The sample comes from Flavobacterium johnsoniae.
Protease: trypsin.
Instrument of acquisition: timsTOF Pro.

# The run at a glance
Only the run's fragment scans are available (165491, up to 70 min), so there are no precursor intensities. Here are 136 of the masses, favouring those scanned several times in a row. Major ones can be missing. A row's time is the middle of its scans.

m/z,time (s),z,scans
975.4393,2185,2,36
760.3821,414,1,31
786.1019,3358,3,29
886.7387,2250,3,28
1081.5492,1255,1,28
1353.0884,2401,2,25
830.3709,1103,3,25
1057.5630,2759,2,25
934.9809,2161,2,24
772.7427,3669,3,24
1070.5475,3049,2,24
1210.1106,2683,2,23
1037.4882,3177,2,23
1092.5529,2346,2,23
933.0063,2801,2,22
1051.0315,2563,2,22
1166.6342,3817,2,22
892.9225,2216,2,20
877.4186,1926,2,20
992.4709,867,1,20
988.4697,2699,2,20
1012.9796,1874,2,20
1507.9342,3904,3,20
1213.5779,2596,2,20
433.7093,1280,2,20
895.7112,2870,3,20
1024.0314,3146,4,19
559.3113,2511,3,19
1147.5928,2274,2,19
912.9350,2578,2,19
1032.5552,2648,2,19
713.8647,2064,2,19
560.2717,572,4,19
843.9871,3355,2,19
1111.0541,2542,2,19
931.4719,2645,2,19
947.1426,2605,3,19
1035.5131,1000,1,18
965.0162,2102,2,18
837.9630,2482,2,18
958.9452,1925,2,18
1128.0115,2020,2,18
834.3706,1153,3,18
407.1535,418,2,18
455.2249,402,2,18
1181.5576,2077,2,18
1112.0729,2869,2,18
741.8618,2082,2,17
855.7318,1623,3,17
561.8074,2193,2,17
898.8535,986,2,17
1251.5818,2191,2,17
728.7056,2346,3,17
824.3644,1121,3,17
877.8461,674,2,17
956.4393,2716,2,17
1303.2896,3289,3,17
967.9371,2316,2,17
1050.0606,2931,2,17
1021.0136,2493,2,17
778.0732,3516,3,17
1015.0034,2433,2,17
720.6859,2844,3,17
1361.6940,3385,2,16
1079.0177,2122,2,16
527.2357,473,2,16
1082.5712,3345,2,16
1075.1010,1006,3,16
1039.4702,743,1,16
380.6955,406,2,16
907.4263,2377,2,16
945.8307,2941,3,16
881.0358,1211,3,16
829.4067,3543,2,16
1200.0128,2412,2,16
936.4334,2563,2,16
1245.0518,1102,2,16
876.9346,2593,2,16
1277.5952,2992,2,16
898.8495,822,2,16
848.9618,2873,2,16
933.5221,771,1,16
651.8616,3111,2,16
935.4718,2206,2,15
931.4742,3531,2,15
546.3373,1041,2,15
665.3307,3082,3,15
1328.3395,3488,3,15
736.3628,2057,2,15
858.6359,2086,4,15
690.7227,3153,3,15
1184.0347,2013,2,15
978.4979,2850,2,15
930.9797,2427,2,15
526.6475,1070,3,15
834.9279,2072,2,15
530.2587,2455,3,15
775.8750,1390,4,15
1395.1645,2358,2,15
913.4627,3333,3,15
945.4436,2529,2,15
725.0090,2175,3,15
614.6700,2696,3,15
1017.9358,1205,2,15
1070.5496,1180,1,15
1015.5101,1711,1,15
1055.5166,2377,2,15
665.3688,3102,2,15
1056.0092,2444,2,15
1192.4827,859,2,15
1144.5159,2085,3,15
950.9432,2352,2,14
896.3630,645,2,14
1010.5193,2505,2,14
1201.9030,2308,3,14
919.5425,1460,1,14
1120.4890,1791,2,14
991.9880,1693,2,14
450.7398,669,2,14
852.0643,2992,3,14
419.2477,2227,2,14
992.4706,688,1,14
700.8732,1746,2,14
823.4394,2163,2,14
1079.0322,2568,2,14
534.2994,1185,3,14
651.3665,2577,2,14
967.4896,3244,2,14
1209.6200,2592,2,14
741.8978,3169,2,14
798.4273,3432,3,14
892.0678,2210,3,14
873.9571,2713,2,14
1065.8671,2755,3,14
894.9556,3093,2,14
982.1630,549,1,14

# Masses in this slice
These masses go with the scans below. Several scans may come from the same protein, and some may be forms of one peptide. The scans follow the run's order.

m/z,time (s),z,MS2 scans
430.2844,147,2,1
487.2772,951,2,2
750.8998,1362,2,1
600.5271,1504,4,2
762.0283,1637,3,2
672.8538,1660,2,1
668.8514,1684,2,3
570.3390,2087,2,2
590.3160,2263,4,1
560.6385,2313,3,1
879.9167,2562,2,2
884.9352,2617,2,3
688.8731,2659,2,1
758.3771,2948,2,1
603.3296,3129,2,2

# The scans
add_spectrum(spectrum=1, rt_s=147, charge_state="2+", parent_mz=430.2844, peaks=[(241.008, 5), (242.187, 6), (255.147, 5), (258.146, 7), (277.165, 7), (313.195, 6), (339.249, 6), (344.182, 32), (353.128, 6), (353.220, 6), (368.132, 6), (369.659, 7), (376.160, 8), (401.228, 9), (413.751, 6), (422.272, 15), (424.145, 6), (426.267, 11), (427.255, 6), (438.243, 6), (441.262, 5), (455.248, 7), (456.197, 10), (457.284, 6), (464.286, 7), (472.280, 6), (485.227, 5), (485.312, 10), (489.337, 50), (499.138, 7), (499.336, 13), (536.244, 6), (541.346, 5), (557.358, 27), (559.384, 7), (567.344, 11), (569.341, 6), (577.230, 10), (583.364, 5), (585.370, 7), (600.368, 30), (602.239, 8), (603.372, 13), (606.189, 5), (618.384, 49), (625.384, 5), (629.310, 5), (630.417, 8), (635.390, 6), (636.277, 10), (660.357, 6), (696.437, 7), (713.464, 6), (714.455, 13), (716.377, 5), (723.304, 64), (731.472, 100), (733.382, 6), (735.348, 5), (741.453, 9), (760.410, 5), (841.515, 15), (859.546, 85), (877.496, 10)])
Proposed peptide: unknown

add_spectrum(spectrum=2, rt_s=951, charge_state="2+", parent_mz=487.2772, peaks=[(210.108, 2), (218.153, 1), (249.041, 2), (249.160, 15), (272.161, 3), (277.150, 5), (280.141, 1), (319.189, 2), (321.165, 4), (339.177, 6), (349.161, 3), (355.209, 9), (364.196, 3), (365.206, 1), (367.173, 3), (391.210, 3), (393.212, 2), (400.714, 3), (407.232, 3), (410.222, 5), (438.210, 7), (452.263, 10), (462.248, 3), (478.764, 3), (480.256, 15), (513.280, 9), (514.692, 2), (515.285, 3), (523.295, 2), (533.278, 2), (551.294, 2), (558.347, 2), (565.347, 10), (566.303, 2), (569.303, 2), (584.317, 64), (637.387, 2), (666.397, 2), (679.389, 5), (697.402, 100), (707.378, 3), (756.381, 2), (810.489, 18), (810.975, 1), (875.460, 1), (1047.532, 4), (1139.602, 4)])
Proposed peptide: YLIASAHAK
Posterior probability: 0.99
Other candidates: none close
Fragment ions:
- 218.153: y2
- 249.160: a2
- 272.161: internal IAS
- 277.150: b2
- 280.141: internal AHA
- 355.209: y3
- 367.173: internal ASAH
- 478.764: parent-NH3^2
- 513.280: y5
- 566.303: y6-H2O
- 584.317: y6
- 679.389: y7-H2O
- 697.402: y7
- 810.489: y8

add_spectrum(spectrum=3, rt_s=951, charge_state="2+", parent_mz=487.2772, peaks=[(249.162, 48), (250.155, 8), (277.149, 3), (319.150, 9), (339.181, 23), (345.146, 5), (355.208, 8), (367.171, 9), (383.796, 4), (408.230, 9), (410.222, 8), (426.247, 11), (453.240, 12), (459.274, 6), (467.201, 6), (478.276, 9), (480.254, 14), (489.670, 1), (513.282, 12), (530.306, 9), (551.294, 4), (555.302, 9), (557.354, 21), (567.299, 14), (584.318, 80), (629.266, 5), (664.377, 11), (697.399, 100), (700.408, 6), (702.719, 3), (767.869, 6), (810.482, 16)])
The same precursor as scan 2 and at about the same time. Shared peaks include scan 2's y3, y5, y6, y7 and y8.
Proposed peptide: YLIASAHAK
Posterior probability: 0.99
Other candidates: none close
Fragment ions:
- 249.162: a2
- 355.208: y3
- 367.171: internal ASAH
- 426.247: y4
- 478.276: parent-H2O^2
- 513.282: y5
- 530.306: b5-H2O
- 567.299: y6-NH3
- 584.318: y6
- 697.399: y7
- 810.482: y8

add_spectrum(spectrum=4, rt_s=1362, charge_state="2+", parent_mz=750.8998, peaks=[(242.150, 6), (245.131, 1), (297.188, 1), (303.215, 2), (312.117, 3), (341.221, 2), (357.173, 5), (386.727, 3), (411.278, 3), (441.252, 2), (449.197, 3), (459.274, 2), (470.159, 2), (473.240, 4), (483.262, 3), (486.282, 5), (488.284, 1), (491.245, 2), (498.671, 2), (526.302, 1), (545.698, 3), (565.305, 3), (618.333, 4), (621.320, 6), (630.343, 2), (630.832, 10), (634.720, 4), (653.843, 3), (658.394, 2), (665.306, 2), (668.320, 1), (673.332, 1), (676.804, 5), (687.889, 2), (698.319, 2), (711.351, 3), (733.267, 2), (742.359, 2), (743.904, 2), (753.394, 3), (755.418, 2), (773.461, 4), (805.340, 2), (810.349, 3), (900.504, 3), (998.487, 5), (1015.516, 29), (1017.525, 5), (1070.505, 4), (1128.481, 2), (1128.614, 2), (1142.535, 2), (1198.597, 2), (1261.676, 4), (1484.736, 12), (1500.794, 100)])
Proposed peptide: GALMIDQNQNIKR
Posterior probability: 0.99
Other candidates: none close
Fragment ions:
- 242.150: b3
- 303.215: y2
- 386.727: y6^2
- 486.282: b5
- 621.320: y10-H2O^2
- 658.394: y5
- 711.351: b7-H2O
- 755.418: y6-NH3
- 900.504: y7
- 998.487: y8-NH3
- 1015.516: y8
- 1128.614: y9
- 1198.597: b11
- 1500.794: parent

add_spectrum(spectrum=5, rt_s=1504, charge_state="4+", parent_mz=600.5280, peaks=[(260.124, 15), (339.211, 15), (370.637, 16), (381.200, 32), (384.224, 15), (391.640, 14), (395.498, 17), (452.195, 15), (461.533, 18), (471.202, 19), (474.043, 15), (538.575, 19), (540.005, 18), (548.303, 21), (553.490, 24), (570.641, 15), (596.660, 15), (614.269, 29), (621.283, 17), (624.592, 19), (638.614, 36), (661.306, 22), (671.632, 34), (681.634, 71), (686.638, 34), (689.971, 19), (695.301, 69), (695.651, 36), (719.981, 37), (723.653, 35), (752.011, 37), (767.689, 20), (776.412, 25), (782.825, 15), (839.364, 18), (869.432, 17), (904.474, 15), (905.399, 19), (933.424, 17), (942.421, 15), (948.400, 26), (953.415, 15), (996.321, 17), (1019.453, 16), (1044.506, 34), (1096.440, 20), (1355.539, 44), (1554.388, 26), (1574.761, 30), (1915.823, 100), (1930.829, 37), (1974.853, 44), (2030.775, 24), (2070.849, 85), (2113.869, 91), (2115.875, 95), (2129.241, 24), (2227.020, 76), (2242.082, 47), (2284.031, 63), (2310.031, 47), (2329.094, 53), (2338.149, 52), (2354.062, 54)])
Proposed peptide: no peptide assigned

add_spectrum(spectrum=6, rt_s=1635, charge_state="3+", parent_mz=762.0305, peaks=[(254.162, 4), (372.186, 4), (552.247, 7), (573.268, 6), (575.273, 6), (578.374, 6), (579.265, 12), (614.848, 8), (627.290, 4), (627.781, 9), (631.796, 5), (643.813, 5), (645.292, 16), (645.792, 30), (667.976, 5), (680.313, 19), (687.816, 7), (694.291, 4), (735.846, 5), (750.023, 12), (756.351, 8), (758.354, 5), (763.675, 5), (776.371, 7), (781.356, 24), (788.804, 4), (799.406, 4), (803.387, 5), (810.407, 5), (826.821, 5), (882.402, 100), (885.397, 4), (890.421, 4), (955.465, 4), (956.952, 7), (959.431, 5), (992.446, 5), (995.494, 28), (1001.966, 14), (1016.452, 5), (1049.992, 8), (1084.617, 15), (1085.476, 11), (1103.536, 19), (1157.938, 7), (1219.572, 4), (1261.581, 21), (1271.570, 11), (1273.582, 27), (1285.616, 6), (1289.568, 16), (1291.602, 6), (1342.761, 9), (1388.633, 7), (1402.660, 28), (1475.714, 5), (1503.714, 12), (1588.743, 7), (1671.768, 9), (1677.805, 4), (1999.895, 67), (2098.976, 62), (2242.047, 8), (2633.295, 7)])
Proposed peptide: NAVSNSDKAESWITTTDETSK
Posterior probability: 0.99
Other candidates: none close
Fragment ions:
- 372.186: b4
- 552.247: b11^2
- 573.268: b6
- 579.265: y5
- 645.292: b12^2
- 680.313: y6
- 756.351: parent-NH3^3
- 781.356: y7
- 882.402: y8
- 956.952: y17^2
- 995.494: y9
- 1016.452: b10
- 1049.992: y19^2
- 1085.476: b11-H2O
- 1261.581: a12
- 1271.570: b12-H2O
- 1289.568: b12
- 1402.660: b13
- 1475.714: a14
- 1503.714: b14
- 1999.895: y18
- 2098.976: y19

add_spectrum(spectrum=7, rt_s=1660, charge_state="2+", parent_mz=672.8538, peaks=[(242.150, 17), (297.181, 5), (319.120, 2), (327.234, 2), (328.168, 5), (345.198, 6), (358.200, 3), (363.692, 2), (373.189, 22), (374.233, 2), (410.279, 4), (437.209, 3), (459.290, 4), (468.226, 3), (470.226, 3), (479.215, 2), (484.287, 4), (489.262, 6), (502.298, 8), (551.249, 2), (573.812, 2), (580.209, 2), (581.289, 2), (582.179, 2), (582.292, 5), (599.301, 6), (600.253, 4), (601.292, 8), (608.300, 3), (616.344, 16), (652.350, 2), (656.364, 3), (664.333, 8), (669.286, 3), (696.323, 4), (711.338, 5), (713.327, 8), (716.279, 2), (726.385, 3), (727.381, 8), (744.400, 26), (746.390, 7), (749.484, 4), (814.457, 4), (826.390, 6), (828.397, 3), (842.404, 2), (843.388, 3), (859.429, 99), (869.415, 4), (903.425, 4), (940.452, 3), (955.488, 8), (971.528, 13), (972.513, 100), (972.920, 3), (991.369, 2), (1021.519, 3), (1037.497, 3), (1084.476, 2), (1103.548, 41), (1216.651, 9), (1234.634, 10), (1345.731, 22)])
Compared with scan 4, the neutral mass is about 156.09 Da lighter. Recurring here: scan 4's b3. Moved by the same mass: scan 4's y5 to 502.298 (y4 here), y7 to 744.400 (y6 here), y8 to 859.429 (y7 here), y9 to 972.513 (y8 here).
Proposed peptide: GALMIDQNQNIK
Posterior probability: 0.99
Other candidates: none close
Fragment ions:
- 242.150: b3
- 345.198: a4
- 373.189: b4
- 374.233: y3
- 484.287: y4-H2O
- 502.298: y4
- 601.292: b6
- 616.344: y5
- 664.333: parent-NH3^2
- 711.338: b7-H2O
- 727.381: y6-NH3
- 744.400: y6
- 826.390: b8-NH3
- 842.404: y7-NH3
- 843.388: b8
- 859.429: y7
- 955.488: y8-NH3
- 972.513: y8
- 1103.548: y9
- 1216.651: y10

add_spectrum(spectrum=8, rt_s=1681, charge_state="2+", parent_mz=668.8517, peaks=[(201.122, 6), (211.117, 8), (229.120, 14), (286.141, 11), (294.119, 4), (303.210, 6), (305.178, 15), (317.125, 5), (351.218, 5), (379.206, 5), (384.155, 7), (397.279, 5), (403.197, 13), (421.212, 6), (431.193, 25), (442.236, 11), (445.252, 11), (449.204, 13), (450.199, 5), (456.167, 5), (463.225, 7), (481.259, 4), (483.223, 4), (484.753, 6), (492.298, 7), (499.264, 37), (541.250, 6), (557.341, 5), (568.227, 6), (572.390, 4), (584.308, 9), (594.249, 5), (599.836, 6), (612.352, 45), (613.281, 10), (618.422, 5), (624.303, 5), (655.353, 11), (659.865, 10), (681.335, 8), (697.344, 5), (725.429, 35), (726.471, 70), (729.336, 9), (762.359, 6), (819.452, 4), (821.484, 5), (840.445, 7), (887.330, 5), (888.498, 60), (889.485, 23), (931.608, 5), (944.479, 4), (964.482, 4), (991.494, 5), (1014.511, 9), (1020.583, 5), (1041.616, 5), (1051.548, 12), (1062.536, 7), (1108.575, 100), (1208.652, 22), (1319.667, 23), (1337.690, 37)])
Proposed peptide: EVGYYIIGHASK
Posterior probability: 0.99
Other candidates: none close
Fragment ions:
- 201.122: a2
- 229.120: b2
- 286.141: b3
- 305.178: y3
- 384.155: internal GYY
- 421.212: a4
- 431.193: b4-H2O
- 442.236: y4
- 449.204: b4
- 481.259: y5-H2O
- 483.223: internal VGYY
- 499.264: y5
- 594.249: b5-H2O
- 612.352: y6
- 725.429: y7
- 888.498: y8
- 1014.511: b9-H2O
- 1051.548: y9
- 1108.575: y10

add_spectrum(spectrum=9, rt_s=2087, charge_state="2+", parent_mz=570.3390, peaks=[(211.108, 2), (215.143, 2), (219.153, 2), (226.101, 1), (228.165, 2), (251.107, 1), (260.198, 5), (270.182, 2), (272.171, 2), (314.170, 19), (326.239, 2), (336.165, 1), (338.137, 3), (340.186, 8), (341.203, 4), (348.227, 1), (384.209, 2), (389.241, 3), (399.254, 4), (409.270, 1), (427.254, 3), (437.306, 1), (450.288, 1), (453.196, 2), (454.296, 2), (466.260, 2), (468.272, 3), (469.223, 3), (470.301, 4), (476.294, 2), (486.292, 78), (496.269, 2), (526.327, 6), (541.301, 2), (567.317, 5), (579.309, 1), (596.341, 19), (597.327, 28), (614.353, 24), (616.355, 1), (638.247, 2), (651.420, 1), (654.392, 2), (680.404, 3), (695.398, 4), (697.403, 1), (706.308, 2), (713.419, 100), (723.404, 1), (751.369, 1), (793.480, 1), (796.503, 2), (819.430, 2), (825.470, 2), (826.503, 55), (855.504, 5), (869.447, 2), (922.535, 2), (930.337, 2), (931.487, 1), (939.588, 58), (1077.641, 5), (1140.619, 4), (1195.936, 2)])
Proposed peptide: no confident match

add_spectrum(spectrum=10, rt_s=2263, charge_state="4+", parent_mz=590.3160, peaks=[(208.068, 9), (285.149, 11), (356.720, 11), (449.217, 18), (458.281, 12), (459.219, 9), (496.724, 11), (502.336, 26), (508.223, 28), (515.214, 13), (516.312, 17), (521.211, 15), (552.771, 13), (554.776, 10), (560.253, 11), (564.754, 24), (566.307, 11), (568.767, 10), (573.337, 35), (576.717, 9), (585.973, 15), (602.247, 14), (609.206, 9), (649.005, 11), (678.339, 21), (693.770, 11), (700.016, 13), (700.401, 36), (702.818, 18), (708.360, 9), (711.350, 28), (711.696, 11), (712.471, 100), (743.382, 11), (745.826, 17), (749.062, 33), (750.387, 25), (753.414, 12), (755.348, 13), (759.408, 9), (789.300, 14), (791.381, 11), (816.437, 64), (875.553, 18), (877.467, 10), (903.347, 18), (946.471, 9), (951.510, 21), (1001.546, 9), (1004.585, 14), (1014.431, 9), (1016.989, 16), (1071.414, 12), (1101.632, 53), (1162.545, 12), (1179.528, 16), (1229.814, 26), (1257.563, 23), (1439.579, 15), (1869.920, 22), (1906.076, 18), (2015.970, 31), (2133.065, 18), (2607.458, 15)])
Proposed peptide: IIVYDHNC(cam)NKPEYPLTILR
Posterior probability: 0.90
Other candidates: none close
Fragment ions:
- 502.336: y4
- 678.339: y16^3
- 711.350: y17^3
- 712.471: y6
- 749.062: y18^3
- 1004.585: y8
- 1016.989: y16^2
- 1101.632: y9
- 1869.920: y15
- 2015.970: y16-NH3

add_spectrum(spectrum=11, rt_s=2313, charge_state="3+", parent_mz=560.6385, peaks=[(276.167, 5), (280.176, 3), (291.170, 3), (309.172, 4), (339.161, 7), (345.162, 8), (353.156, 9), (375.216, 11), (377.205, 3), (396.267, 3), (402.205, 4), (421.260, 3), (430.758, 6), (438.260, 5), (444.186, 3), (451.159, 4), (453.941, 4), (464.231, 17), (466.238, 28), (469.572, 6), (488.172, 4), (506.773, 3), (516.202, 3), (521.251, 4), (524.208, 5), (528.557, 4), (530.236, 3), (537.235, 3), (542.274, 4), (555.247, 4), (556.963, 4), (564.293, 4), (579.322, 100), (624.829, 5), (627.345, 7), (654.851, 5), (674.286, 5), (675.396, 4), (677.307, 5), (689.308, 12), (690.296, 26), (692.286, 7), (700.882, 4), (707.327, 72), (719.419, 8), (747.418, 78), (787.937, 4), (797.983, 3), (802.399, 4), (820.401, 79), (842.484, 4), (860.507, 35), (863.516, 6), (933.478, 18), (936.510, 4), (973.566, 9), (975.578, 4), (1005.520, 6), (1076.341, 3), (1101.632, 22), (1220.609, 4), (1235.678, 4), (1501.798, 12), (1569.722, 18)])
Proposed peptide: SAHGLIPAIIQDSETK
Posterior probability: 0.99
Other candidates: none close
Fragment ions:
- 345.162: y6-H2O^2
- 353.156: b4
- 377.205: y3
- 430.758: b9^2
- 464.231: y4
- 466.238: b5
- 579.322: b6
- 689.308: y6-H2O
- 690.296: y6-NH3
- 707.327: y6
- 719.419: a8
- 747.418: b8
- 787.937: y15-H2O^2
- 802.399: y7-H2O
- 820.401: y7
- 842.484: b9-H2O
- 860.507: b9
- 933.478: y8
- 973.566: b10
- 1101.632: b11

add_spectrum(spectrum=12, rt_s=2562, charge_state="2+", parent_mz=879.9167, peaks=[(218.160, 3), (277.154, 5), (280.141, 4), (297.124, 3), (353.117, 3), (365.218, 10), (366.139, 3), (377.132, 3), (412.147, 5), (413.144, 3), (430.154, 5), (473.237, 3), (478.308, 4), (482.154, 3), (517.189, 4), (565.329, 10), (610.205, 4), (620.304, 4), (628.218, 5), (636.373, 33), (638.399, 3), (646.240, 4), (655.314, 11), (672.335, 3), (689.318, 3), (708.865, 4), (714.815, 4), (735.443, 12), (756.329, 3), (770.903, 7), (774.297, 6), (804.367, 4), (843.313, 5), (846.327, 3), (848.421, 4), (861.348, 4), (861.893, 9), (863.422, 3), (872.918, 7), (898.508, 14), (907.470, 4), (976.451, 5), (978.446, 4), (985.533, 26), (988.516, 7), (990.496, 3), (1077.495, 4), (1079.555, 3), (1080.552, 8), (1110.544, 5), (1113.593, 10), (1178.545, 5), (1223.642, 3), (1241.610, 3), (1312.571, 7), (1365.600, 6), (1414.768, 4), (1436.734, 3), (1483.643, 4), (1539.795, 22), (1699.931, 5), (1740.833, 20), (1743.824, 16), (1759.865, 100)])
Proposed peptide: ENADSEQSYVASLFAK
Posterior probability: 0.99
Other candidates: none close
Fragment ions:
- 297.124: b3-H2O
- 365.218: y3
- 412.147: b4-H2O
- 430.154: b4
- 478.308: y4
- 517.189: b5
- 565.329: y5
- 628.218: b6-H2O
- 636.373: y6
- 646.240: b6
- 735.443: y7
- 774.297: b7
- 843.313: b8-H2O
- 898.508: y8
- 985.533: y9
- 1113.593: y10

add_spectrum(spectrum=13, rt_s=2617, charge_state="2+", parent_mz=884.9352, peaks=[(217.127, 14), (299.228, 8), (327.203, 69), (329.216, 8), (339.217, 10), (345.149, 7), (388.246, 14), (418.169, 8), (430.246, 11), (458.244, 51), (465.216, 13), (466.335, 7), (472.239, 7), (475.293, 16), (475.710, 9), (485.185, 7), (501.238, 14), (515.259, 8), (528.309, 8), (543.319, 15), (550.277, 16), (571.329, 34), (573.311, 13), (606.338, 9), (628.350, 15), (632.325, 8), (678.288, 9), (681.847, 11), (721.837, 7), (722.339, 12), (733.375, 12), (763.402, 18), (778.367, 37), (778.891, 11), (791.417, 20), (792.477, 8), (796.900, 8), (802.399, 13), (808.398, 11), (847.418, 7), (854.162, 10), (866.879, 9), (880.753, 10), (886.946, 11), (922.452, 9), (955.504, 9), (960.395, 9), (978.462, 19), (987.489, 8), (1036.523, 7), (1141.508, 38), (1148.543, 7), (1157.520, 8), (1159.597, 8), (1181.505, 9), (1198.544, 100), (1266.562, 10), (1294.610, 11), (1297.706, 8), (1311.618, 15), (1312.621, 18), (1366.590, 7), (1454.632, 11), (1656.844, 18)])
Proposed peptide: NVLMLGYMNEESLQK
Posterior probability: 0.99
Other candidates: none close
Fragment ions:
- 327.203: b3
- 430.246: a4
- 458.244: b4
- 465.216: internal MLGY
- 475.293: y4
- 571.329: b5
- 628.350: b6
- 721.837: y12^2
- 733.375: y6
- 791.417: b7
- 847.418: y7
- 922.452: b8
- 978.462: y8
- 1198.544: y10
- 1294.610: y11-NH3
- 1311.618: y11
- 1312.621: y11 isotope

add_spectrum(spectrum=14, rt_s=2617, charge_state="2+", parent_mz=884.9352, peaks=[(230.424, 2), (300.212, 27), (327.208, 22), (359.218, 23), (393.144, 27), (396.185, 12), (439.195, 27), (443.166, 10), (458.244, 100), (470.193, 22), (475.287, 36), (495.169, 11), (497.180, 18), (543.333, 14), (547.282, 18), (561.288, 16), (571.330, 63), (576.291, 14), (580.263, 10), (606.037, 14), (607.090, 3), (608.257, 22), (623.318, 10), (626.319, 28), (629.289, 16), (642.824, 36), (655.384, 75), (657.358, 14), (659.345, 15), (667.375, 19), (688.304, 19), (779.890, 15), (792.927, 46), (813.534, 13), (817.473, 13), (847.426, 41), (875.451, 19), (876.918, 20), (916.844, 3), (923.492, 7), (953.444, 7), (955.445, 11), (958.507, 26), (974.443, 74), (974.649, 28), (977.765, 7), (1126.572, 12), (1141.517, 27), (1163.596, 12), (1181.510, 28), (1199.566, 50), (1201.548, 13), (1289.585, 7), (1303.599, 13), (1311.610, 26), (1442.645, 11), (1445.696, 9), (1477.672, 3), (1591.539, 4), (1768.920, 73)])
Same precursor as scan 13 and at about the same time. Recurring here: that scan's b3, b4, b5, y4, y7 and y11.
Proposed peptide: NVLMLGYMNEESLQK
Posterior probability: 0.90
Other candidates: none close
Fragment ions:
- 327.208: b3
- 458.244: b4
- 475.287: y4
- 543.333: a5
- 571.330: b5
- 847.426: y7
- 1141.517: y9
- 1181.510: y10-NH3
- 1311.610: y11
- 1442.645: y12
- 1477.672: b13-NH3

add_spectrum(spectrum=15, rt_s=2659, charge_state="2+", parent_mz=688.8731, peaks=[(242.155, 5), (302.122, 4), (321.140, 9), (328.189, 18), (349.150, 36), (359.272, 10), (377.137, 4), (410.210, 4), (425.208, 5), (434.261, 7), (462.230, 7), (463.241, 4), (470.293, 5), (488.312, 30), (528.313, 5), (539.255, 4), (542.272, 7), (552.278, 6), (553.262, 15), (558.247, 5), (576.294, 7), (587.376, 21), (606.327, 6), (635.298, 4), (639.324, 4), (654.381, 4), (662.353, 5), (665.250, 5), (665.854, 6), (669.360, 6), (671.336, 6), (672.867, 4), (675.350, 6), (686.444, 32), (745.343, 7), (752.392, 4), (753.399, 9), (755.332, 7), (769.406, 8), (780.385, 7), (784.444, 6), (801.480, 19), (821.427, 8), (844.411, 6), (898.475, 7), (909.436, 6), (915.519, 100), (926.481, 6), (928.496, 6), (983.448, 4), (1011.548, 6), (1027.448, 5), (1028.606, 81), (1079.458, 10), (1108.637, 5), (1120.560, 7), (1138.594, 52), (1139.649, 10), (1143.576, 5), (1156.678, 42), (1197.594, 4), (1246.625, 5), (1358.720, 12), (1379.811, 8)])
Proposed peptide: GYQLNDVVEVLK
Posterior probability: 0.99
Other candidates: none close
Fragment ions:
- 328.189: internal VVE
- 349.150: b3
- 359.272: y3
- 462.230: b4
- 470.293: y4-H2O
- 488.312: y4
- 587.376: y5
- 686.444: y6
- 784.444: y7-NH3
- 801.480: y7
- 898.475: y8-NH3
- 915.519: y8
- 1028.606: y9
- 1139.649: y10-NH3
- 1156.678: y10

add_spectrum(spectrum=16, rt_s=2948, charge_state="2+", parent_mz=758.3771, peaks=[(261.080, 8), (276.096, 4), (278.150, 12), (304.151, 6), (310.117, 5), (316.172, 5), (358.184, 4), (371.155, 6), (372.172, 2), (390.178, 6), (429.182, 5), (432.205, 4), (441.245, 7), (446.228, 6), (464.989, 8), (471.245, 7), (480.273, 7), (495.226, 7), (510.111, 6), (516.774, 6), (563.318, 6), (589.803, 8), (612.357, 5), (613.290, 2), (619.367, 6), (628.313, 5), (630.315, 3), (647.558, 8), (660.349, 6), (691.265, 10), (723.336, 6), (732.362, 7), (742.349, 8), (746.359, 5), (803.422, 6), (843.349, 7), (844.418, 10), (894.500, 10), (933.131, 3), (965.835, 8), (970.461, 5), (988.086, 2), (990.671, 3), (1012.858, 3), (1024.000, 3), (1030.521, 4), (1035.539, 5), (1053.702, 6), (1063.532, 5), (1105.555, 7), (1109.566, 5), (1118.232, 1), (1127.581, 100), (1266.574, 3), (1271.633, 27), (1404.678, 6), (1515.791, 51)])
Proposed peptide: IMGSPWSPPVWMK
Posterior probability: 0.90
Other candidates: none close
Fragment ions:
- 278.150: y2
- 660.349: y5
- 1030.521: y8
- 1109.566: y9-H2O
- 1127.581: y9
- 1271.633: y11

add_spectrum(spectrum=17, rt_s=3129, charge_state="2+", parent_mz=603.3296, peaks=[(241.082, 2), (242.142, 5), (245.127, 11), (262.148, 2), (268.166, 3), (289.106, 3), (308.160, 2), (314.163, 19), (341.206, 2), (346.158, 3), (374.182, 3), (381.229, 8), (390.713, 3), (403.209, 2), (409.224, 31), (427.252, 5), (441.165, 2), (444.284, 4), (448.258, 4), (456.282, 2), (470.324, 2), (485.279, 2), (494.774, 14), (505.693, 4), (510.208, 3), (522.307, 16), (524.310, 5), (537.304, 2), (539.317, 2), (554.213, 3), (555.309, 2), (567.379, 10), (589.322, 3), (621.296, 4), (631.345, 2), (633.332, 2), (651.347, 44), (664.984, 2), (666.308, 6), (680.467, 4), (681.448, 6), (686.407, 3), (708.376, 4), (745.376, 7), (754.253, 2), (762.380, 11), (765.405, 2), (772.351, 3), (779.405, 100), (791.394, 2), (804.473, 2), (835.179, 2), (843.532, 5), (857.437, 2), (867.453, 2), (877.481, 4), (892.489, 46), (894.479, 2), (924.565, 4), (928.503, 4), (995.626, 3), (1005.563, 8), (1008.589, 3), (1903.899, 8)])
Proposed peptide: EALLQELFSR
Posterior probability: 0.99
Other candidates: none close
Fragment ions:
- 245.127: y2-NH3
- 262.148: y2
- 409.224: y3
- 427.252: b4
- 494.774: y8-NH3^2
- 522.307: y4
- 537.304: b5-H2O
- 555.309: b5
- 633.332: y5-H2O
- 651.347: y5
- 762.380: y6-NH3
- 779.405: y6
- 892.489: y7
- 1005.563: y8

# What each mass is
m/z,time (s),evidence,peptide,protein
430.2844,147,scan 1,no label,-
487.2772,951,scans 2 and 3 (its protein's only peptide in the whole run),YLIASAHAK,Uncharacterized protein (A0A1M5S131) (rests on one peptide)
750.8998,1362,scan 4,GALMIDQNQNIKR,Candidate beta-glycosidase Glycoside hydrolase family 30 (A5FJM4)
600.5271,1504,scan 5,no label,-
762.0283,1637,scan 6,NAVSNSDKAESWITTTDETSK,Candidate beta-glycosidase Glycoside hydrolase family 30 (A5FJM4)
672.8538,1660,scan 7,GALMIDQNQNIK,Candidate beta-glycosidase Glycoside hydrolase family 30 (A5FJM4)
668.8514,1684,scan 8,EVGYYIIGHASK,Candidate beta-glycosidase Glycoside hydrolase family 30 (A5FJM4)
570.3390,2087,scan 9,no label,-
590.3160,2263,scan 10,IIVYDHNC(cam)NKPEYPLTILR,Candidate beta-glycosidase Glycoside hydrolase family 30 (A5FJM4)
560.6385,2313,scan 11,SAHGLIPAIIQDSETK,hisI
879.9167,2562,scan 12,ENADSEQSYVASLFAK,hisI
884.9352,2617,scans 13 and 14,NVLMLGYMNEESLQK,hisI
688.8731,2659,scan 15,GYQLNDVVEVLK,hisI
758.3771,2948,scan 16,IMGSPWSPPVWMK,Candidate beta-glycosidase Glycoside hydrolase family 30 (A5FJM4)
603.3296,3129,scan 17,EALLQELFSR,Candidate beta-glycosidase Glycoside hydrolase family 30 (A5FJM4)

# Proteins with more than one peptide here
- Scans 4, 6, 7, 8, 10, 16 and 17: 7 peptides of Candidate beta-glycosidase Glycoside hydrolase family 30 (Fjoh_1566, A5FJM4). These scans cover residues 28-48, 102-111, 177-189, 271-289 and 384-408 of its 474 residues.
- Scans 11, 12, 13, 14 and 15: 4 peptides of Histidine biosynthesis bifunctional protein HisIE (hisI, A5FFX5). These scans cover residues 7-37, 121-136 and 183-194 of its 198 residues.